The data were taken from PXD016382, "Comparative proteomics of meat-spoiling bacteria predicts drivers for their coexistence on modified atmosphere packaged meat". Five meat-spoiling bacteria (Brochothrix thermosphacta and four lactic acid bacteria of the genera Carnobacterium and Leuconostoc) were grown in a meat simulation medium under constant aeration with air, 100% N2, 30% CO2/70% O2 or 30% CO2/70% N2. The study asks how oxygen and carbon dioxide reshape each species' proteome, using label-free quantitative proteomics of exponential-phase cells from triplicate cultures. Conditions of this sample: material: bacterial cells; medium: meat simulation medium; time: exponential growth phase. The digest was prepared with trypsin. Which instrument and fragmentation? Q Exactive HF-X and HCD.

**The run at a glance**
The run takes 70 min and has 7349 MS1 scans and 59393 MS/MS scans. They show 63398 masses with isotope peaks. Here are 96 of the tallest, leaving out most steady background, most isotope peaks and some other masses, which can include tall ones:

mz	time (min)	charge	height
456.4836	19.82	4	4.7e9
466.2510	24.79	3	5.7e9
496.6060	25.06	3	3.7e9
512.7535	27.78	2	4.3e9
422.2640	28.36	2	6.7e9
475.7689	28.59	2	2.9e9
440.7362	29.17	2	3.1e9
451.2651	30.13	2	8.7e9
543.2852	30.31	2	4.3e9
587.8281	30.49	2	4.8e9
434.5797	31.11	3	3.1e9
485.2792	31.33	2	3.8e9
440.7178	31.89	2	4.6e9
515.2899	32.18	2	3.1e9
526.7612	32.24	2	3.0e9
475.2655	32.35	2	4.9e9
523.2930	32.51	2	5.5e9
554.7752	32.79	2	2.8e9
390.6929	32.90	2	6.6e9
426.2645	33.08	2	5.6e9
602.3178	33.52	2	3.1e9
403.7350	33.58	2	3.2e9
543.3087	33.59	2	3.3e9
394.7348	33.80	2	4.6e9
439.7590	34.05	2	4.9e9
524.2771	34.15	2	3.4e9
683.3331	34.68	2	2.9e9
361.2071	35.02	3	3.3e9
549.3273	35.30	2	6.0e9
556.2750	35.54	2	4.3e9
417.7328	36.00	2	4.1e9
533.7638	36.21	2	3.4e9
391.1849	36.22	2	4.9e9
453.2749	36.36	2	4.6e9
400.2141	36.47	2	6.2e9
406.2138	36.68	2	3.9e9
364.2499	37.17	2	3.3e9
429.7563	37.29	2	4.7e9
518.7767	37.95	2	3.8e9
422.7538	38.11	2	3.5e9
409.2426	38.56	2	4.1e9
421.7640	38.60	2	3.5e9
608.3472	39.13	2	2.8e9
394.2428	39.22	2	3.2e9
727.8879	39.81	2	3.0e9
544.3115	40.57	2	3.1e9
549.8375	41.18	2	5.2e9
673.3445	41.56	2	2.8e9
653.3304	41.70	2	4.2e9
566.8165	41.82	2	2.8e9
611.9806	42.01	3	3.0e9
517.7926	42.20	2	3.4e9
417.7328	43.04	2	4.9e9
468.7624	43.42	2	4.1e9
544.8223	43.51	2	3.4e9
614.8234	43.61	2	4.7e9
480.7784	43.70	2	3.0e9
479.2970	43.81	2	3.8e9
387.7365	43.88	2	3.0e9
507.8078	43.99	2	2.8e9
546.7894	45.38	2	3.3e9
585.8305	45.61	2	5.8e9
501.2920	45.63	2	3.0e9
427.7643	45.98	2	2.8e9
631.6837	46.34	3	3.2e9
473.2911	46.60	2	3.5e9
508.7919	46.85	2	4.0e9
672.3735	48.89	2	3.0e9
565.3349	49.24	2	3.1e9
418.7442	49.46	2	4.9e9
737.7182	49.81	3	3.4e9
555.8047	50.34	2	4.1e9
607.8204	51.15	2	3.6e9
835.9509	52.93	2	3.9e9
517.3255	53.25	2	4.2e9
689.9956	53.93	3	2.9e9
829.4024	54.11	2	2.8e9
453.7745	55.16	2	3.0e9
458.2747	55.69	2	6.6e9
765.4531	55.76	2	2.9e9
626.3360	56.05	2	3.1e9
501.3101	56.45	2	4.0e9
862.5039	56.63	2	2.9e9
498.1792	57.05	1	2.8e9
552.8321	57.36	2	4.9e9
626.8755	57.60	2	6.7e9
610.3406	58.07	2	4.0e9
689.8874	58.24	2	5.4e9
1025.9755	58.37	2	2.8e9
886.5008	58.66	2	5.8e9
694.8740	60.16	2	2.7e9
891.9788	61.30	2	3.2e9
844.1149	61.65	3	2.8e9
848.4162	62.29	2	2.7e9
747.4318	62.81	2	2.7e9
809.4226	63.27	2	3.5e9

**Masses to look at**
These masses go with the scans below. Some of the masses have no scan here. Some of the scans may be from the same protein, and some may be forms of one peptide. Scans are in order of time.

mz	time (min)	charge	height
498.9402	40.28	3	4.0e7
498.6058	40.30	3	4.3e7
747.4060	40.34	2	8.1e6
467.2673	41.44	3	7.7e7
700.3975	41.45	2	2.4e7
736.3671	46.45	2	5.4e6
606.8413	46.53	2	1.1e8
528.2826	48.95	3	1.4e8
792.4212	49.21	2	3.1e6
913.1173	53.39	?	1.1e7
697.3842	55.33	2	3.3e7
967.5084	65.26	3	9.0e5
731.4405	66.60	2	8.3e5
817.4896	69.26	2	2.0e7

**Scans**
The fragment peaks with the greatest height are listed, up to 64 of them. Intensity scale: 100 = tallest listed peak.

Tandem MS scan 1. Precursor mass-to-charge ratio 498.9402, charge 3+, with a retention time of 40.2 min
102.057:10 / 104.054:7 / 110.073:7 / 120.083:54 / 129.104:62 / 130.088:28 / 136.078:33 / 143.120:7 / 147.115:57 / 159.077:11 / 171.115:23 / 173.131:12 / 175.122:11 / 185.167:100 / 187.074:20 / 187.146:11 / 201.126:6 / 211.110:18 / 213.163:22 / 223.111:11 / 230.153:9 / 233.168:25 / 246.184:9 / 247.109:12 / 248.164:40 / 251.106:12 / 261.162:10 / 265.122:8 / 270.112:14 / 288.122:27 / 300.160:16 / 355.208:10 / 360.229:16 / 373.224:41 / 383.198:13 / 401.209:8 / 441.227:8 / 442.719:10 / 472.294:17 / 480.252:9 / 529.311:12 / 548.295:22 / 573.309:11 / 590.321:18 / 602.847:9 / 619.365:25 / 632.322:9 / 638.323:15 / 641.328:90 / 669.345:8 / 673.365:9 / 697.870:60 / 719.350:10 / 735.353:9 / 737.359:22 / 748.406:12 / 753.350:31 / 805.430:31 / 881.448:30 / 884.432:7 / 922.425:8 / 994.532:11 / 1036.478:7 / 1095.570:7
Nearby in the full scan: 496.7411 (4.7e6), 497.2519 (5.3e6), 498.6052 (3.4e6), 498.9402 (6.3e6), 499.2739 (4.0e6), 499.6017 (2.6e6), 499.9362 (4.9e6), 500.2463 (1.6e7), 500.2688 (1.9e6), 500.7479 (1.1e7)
Annotation: 147.115 y1, 246.184 y2, 360.229 y3, 638.323 y5, 753.350 y6, 881.448 y7, 441.227 y7^2, 994.532 y8, 548.295 y9^2, 641.328 y11^2, 697.870 y12^2, 213.163 b2, 129.104 y1-18, 130.088 y1-17, 632.322 y11-18^2, 185.167 a2, 143.120 internal-LG-28, 159.077 internal-GE-28, 171.115 internal-LG, 187.074 internal-GE, 270.112 internal-GET-18, 288.122 internal-GET, 300.160 internal-LGE, 401.209 internal-LGET, 102.057 immonium E, 136.078 immonium Y
Possible identities:
* VLGETLKDYDNVK via the M+1 peak: 99%
From: Ribosomal RNA small subunit methyltransferase A (rsmA, A0ABP2B8C0)

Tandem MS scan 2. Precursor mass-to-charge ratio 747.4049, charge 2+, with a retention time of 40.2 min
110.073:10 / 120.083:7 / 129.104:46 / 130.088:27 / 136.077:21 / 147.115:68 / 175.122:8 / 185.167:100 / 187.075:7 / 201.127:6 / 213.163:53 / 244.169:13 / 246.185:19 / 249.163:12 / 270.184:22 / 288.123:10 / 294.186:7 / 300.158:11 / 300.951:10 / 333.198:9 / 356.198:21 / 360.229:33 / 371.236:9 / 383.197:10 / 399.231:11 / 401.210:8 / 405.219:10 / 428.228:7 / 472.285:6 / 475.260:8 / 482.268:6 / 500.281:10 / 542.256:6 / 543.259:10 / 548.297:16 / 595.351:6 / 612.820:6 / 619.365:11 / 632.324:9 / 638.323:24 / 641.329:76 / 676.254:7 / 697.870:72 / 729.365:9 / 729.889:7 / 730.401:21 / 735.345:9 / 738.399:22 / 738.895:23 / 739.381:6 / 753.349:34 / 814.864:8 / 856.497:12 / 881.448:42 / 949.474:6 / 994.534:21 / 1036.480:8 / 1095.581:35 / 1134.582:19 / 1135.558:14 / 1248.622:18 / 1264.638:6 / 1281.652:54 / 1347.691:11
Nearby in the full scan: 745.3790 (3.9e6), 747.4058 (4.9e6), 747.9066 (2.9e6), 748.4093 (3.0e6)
Annotation: 147.115 y1, 246.185 y2, 360.229 y3, 475.260 y4, 638.323 y5, 753.349 y6, 881.448 y7, 994.534 y8, 1095.581 y9, 548.297 y9^2, 612.820 y10^2, 1281.652 y11, 641.329 y11^2, 697.870 y12^2, 213.163 b2, 270.184 b3, 399.231 b4, 500.281 b5, 371.236 b7^2, 856.497 b8, 1134.582 b10, 1248.622 b11, 1347.691 b12, 129.104 y1-18, 130.088 y1-17, 735.345 y6-18, 632.324 y11-18^2, 482.268 b5-18, 595.351 b6-18, 185.167 a2, 472.285 a5, 738.399 precursor-18^2, 738.895 precursor-17^2, 187.075 internal-GE, 288.123 internal-GET, 300.158 internal-LGE, 401.210 internal-LGET, 136.077 immonium Y
Possible identities:
* VLGETLKDYDNVK: 99%
From: Ribosomal RNA small subunit methyltransferase A (rsmA, A0ABP2B8C0)

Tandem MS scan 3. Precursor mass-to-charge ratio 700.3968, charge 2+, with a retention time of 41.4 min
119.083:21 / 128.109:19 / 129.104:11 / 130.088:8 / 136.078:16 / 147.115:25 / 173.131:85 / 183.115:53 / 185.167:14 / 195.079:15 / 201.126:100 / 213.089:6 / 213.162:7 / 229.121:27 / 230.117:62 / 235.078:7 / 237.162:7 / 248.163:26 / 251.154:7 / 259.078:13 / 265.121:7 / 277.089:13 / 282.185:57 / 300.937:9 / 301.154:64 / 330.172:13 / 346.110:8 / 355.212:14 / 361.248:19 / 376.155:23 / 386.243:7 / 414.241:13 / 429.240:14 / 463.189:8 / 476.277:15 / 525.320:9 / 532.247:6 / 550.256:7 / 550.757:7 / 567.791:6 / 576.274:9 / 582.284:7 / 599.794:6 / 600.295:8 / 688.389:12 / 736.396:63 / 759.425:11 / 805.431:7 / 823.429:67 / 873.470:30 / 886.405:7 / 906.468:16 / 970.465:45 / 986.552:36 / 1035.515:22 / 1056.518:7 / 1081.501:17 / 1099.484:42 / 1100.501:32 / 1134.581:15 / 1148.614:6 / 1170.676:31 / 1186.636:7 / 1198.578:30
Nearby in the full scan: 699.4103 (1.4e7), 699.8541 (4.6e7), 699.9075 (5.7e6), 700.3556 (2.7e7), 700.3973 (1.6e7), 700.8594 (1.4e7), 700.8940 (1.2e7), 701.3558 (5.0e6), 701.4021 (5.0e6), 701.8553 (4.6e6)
Annotation: 147.115 y1, 355.212 y3, 525.320 y5, 688.389 y6, 759.425 y7, 873.470 y8, 986.552 y9, 1170.676 y11, 230.117 b2, 301.154 b3, 414.241 b4, 129.104 y1-18, 130.088 y1-17, 201.126 y2-17, 213.089 b2-17, 386.243 a4, 136.078 immonium Y
Possible identities:
* TQAILNAYGLHAK: 99%
From: Ribosomal RNA small subunit methyltransferase A (rsmA, A0ABP2B8C0)
Probably mixed in: VTVEM(ox)SPYDLTK, charge 2, m/z 699.86; its peaks: 248.163 y2, 361.248 y3, 429.240 b4, 476.277 y4, 576.274 b5, 736.396 y6, 823.429 y7, 970.465 y8, 1198.578 y10

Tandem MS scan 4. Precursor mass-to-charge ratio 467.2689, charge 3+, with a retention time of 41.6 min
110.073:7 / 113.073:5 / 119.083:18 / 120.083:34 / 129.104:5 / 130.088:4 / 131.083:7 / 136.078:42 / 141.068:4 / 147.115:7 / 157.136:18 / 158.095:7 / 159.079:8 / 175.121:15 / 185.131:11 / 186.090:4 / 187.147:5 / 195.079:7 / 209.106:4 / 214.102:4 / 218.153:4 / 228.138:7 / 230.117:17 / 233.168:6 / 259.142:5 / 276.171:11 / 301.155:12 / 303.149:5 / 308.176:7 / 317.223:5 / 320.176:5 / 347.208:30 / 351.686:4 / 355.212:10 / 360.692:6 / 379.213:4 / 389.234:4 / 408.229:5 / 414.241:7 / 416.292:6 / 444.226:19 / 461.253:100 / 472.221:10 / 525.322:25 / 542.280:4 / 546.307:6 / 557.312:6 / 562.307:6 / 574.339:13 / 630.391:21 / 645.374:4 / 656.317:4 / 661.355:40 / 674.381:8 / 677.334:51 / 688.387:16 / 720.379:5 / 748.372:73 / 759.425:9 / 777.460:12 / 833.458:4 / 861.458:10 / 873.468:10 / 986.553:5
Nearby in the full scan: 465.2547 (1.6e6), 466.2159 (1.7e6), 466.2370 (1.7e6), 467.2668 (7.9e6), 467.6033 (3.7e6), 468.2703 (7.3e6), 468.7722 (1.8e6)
The same neutral mass as scan 3, in a different charge state and at about the same time. The peaks in common include that scan's b4, y1, y3, y5, y6, y7, y8 and y9.
Annotation: 147.115 y1, 218.153 y2, 355.212 y3, 525.322 y5, 688.387 y6, 759.425 y7, 873.468 y8, 986.553 y9, 230.117 b2, 301.155 b3, 414.241 b4, 129.104 y1-18, 130.088 y1-17, 308.176 internal-GLH, 379.213 internal-GLHA, 110.073 immonium H, 136.078 immonium Y
Possible identities:
* TQAILNAYGLHAK: 99%
From: Ribosomal RNA small subunit methyltransferase A (rsmA, A0ABP2B8C0)

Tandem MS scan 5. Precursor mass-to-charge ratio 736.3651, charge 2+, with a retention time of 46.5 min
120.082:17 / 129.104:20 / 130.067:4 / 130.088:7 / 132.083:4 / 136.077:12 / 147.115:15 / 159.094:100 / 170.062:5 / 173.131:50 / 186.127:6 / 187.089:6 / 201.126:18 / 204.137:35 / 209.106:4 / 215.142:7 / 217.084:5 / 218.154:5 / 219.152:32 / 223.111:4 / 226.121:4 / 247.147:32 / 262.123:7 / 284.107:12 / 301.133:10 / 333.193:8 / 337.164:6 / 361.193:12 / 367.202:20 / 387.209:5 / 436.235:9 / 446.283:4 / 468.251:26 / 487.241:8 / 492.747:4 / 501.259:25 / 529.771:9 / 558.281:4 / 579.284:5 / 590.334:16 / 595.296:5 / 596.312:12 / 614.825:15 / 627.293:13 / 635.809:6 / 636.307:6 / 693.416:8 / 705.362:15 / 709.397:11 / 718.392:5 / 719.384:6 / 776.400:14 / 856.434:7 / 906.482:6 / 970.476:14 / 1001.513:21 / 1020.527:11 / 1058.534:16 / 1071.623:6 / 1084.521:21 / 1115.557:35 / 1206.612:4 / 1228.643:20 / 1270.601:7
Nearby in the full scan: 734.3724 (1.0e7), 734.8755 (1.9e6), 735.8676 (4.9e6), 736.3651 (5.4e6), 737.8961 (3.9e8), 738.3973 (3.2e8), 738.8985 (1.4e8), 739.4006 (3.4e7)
Annotation: 147.115 y1, 204.137 y2, 367.202 y3, 468.251 y4, 596.312 y5, 709.397 y6, 856.434 y7, 970.476 y8, 1084.521 y9, 1270.601 y10, 635.809 y10^2, 201.126 b2, 387.209 b3, 129.104 y1-18, 130.088 y1-17, 186.127 y2-18, 579.284 y5-17, 906.482 y8-64, 1020.527 y9-64, 1206.612 y10-64, 627.293 y10-17^2, 173.131 a2, 301.133 internal-WN, 136.077 immonium Y, 159.094 immonium W, 636.307 y10^2 13C
Possible identities:
* SLWNNM(ox)LQTYGK via the M+1 peak: 99%
From: Ribosomal RNA small subunit methyltransferase A (rsmA, A0ABP2B8C0)

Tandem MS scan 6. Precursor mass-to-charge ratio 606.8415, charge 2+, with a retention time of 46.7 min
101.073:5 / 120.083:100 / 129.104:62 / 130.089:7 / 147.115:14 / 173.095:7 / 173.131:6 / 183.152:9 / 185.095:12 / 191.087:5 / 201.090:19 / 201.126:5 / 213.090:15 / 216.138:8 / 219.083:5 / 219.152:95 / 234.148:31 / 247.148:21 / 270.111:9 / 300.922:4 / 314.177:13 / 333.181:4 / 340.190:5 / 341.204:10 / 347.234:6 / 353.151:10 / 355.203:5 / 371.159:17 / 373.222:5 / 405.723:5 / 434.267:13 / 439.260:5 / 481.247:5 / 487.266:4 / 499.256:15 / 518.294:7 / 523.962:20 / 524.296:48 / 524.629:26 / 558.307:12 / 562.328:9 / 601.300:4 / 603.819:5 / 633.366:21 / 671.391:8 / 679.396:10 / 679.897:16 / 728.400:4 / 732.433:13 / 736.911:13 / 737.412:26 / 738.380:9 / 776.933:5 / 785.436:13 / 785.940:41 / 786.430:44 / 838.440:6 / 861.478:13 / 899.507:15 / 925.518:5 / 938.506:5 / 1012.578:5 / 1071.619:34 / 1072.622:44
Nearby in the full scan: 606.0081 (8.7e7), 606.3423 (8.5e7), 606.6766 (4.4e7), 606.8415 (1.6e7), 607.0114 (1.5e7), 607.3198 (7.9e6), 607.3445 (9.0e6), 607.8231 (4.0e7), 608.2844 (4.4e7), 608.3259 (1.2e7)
Annotation: 373.222 y3, 487.266 y4, 558.307 y5, 671.391 y6, 786.430 y7, 899.507 y8, 1012.578 y9, 201.090 b2, 314.177 b3, 173.095 a2
Possible identities:
* AEIIDIANPTR: 90%
From: Ribosomal RNA small subunit methyltransferase A (rsmA, A0ABP2B8C0)
Probably mixed in: VFPDGTKPIEVAQSISK, charge 3, m/z 606.01; its peaks: 147.115 y1, 234.148 y2, 247.148 b2, 347.234 y3, 434.267 y4, 562.328 y5, 633.366 y6, 732.433 y7, 861.478 y8, 1071.619 y10

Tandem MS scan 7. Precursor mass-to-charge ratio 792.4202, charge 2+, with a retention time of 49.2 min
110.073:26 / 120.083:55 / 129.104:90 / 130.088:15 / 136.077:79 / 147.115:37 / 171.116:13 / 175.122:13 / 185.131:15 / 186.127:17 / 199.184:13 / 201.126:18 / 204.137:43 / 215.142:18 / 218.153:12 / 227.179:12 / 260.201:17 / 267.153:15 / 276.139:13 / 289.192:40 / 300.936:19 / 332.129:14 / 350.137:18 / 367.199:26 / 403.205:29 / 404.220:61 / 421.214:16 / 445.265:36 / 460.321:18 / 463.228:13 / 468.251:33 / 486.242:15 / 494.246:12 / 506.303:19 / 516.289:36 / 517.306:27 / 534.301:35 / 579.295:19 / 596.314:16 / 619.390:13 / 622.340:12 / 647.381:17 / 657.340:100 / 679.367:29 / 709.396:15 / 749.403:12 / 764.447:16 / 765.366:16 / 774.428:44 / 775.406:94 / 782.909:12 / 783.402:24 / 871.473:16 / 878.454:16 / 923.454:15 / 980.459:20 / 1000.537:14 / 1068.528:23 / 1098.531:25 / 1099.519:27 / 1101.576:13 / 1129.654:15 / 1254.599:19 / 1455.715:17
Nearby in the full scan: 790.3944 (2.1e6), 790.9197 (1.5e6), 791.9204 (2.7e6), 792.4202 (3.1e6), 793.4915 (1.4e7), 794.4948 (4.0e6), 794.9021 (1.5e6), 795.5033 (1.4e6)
Annotation: 147.115 y1, 204.137 y2, 367.199 y3, 468.251 y4, 596.314 y5, 709.396 y6, 1068.528 y9, 1254.599 y10, 129.104 y1-18, 130.088 y1-17, 186.127 y2-18, 782.909 precursor-18^2, 783.402 precursor-17^2, 136.077 immonium Y
Possible identities:
* KSLWNNMLQTYGK via the M+1 peak: 99%
From: Ribosomal RNA small subunit methyltransferase A (rsmA, A0ABP2B8C0)

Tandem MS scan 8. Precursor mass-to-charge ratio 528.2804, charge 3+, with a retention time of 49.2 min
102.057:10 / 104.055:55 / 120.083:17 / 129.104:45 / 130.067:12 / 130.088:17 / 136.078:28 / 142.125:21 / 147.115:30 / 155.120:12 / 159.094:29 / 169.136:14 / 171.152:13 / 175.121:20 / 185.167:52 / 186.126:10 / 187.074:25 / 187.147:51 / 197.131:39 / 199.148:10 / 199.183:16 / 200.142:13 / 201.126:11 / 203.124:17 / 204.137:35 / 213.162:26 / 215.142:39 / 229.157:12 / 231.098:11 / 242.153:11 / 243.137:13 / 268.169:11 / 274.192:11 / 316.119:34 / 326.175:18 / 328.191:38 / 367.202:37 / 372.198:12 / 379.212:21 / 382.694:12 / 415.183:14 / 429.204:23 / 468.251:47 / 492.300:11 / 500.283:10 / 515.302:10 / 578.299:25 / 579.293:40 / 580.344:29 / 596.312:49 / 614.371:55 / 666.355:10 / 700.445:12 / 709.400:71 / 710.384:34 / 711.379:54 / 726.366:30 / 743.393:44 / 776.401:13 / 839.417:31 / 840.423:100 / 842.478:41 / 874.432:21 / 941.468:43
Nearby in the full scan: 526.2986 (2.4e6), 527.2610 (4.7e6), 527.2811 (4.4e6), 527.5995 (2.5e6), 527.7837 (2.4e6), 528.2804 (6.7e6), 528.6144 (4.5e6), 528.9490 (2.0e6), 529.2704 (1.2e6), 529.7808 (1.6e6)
Annotation: 147.115 y1, 204.137 y2, 367.202 y3, 468.251 y4, 596.312 y5, 709.400 y6, 515.302 b4, 743.393 b6, 372.198 b6^2, 874.432 b7, 129.104 y1-18, 130.088 y1-17, 186.126 y2-18, 578.299 y5-18, 579.293 y5-17, 726.366 b6-17, 429.204 b7-17^2, 104.055 immonium M, 136.078 immonium Y, 159.094 immonium W
Possible identities:
* KSLWNNMLQTYGK: 99%
From: Ribosomal RNA small subunit methyltransferase A (rsmA, A0ABP2B8C0)

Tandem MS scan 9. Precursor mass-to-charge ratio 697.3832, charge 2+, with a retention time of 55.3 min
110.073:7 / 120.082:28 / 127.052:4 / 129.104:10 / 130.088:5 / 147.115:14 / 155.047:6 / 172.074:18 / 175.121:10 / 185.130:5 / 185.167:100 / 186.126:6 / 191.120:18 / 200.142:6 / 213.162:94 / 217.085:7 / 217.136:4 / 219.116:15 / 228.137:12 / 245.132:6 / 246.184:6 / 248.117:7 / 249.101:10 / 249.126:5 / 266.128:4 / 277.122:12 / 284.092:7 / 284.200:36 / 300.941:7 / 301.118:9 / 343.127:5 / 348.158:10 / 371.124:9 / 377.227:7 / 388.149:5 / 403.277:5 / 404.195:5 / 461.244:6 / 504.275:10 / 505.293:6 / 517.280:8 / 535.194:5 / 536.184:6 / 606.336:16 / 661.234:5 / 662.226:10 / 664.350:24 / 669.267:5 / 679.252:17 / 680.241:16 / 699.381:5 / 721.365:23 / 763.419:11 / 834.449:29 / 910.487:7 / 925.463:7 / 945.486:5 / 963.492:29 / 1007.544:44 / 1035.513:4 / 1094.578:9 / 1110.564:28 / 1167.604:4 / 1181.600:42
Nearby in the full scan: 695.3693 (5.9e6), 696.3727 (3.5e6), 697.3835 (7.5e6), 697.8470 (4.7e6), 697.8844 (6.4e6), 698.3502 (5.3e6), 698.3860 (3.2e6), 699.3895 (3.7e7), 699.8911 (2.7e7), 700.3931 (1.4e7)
Annotation: 147.115 y1, 246.184 y2, 377.227 y3, 606.336 y5, 721.365 y6, 834.449 y7, 963.492 y8, 1110.564 y9, 1181.600 y10, 213.162 b2, 284.200 b3, 129.104 y1-18, 130.088 y1-17, 945.486 y8-18, 185.167 a2, 185.130 internal-LA, 191.120 internal-AF-28, 217.085 internal-DT, 219.116 internal-AF, 249.126 internal-FE-28, 277.122 internal-FE, 348.158 internal-AFE, 461.244 internal-LAFE, 120.082 immonium F
Possible identities:
* VLAFEIDTQMVK: 99%
From: Ribosomal RNA small subunit methyltransferase A (rsmA, A0ABP2B8C0)
Probably mixed in: GNESPFVFLNDR, charge 2, m/z 697.85; its peaks: 172.074 b2, 175.121 y1, 301.118 b3, 388.149 b4, 404.195 y3, 517.280 y4, 664.350 y5, 763.419 y6, 910.487 y7, 1007.544 y8, 1094.578 y9

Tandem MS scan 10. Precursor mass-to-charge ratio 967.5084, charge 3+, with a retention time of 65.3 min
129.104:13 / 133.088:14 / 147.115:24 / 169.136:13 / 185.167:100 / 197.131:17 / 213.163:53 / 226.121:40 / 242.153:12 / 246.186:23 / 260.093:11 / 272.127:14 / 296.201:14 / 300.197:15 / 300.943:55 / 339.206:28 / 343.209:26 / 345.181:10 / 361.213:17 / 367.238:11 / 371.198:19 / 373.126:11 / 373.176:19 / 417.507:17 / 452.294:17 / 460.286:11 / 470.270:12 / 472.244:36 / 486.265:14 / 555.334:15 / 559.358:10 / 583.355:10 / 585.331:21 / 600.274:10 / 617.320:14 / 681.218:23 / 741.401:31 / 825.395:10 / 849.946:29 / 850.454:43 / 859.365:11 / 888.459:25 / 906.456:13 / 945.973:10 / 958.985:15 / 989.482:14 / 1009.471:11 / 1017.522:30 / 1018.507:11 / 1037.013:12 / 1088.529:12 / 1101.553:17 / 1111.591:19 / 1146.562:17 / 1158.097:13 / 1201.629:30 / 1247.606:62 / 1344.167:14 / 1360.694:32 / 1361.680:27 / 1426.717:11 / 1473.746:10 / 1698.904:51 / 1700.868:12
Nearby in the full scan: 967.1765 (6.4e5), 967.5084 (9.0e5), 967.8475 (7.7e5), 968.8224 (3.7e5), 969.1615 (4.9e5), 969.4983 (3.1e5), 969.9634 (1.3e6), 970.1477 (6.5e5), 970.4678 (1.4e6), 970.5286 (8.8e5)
Annotation: 147.115 y1, 246.186 y2, 555.334 y5, 741.401 y7, 371.198 y7^2, 888.459 y8, 1017.522 y9, 1146.562 y10, 1247.606 y11, 1360.694 y12, 1473.746 y13, 1698.904 y15, 849.946 y15^2, 1037.013 y18^2, 1101.553 y19^2, 1158.097 y20^2, 1344.167 y24^2, 213.163 b2, 300.197 b3, 472.244 b5, 585.331 b6, 1088.529 b10, 1201.629 b11, 1426.717 b13, 129.104 y1-18, 339.206 b4-18, 185.167 a2, 226.121 internal-PQ, 242.153 internal-QI, 260.093 internal-SGD, 373.176 internal-ISGD, 452.294 internal-LPQI, 850.454 y15^2 13C
Possible identities:
* VISGDILEM(ox)NLPQIITEEFGETAHVK via the M+1 peak: 99%
From: Ribosomal RNA small subunit methyltransferase A (rsmA, A0ABP2B8C0)

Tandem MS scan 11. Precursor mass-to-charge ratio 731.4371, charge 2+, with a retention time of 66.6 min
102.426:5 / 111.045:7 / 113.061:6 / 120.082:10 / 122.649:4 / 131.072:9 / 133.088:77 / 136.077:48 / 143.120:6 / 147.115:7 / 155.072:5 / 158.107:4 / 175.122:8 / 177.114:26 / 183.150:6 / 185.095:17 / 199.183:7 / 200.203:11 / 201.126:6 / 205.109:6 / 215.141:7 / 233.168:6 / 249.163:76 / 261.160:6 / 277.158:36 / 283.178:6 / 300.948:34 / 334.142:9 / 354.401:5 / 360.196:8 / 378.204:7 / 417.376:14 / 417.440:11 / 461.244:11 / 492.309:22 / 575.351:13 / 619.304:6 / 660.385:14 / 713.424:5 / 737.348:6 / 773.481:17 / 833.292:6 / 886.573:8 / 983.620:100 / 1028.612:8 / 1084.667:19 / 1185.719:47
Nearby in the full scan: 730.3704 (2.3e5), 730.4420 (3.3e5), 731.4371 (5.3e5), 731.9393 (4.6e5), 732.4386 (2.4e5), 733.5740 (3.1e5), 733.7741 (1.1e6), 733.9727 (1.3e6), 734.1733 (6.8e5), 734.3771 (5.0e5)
Annotation: 175.122 y1, 773.481 y6, 886.573 y7, 983.620 y8, 492.309 y8^2, 1084.667 y9, 1185.719 y10, 277.158 b2, 378.204 b3, 360.196 b3-18, 461.244 b4-18, 249.163 a2, 215.141 internal-IT, 136.077 immonium Y
Possible identities:
* YITTPILMQLLR: 99%
From: Ribosomal RNA small subunit methyltransferase A (rsmA, A0ABP2B8C0)

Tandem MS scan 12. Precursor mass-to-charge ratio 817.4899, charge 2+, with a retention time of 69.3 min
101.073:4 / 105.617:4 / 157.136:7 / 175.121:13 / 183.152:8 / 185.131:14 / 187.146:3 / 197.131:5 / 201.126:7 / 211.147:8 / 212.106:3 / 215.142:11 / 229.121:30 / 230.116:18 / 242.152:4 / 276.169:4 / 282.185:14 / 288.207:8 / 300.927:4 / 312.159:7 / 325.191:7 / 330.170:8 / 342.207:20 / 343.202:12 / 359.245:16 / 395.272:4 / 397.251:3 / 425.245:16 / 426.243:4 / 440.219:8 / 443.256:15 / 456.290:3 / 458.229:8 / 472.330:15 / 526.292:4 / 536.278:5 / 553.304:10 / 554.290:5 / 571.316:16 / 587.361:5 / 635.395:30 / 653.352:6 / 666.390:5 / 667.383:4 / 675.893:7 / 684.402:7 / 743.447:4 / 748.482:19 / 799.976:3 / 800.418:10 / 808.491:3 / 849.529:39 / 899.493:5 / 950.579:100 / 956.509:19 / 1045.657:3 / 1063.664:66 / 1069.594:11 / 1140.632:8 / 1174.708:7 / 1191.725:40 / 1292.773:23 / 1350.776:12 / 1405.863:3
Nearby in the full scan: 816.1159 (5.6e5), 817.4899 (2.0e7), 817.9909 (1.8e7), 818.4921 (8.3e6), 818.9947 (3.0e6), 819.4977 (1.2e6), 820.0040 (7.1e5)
Annotation: 175.121 y1, 288.207 y2, 359.245 y3, 472.330 y4, 635.395 y5, 748.482 y6, 849.529 y7, 950.579 y8, 1063.664 y9, 1191.725 y10, 1292.773 y11, 1405.863 y12, 229.121 b2, 342.207 b3, 443.256 b4, 571.316 b5, 684.402 b6, 1045.657 y9-18, 1174.708 y10-17, 587.361 y10-18^2, 425.245 b4-18, 553.304 b5-18, 554.290 b5-17, 666.390 b6-18, 201.126 a2, 808.491 precursor-18^2, 157.136 internal-LA-28, 185.131 internal-LA, 187.146 internal-LT-28, 197.131 internal-LT-18, 212.106 internal-TQ-18, 215.142 internal-LT, 230.116 internal-TQ, 242.152 internal-QL, 312.159 internal-DLT-18, 325.191 internal-LTQ-18, 330.170 internal-DLT, 343.202 internal-LTQ, 456.290 internal-LTQL, 458.229 internal-DLTQ, 101.073 immonium Q
Possible identities:
* LDLTQLTTLYLALR: 99%
From: Ribosomal RNA small subunit methyltransferase A (rsmA, A0ABP2B8C0)

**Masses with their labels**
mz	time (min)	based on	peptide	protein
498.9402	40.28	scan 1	VLGETLKDYDNVK via the M+1 peak	rsmA
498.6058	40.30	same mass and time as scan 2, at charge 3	VLGETLKDYDNVK	rsmA
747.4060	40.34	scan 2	VLGETLKDYDNVK	rsmA
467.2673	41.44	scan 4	TQAILNAYGLHAK	rsmA
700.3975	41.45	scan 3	TQAILNAYGLHAK	rsmA
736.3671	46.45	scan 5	SLWNNM(ox)LQTYGK via the M+1 peak	rsmA
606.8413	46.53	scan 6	AEIIDIANPTR	rsmA
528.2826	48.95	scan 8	KSLWNNMLQTYGK	rsmA
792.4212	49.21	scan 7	KSLWNNMLQTYGK via the M+1 peak	rsmA
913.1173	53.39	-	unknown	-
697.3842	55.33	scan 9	VLAFEIDTQMVK	rsmA
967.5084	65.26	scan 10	VISGDILEM(ox)NLPQIITEEFGETAHVK via the M+1 peak	rsmA
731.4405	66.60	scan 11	YITTPILMQLLR	rsmA
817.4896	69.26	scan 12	LDLTQLTTLYLALR	rsmA

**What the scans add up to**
- Scans 1, 2, 3, 4, 5, 6, 7, 8, 9, 10, 11 and 12: 9 peptides of Ribosomal RNA small subunit methyltransferase A (rsmA, A0ABP2B8C0). These scans cover residues 2-25, 75-125, 133-144, 238-250 and 276-289 of its 295 residues.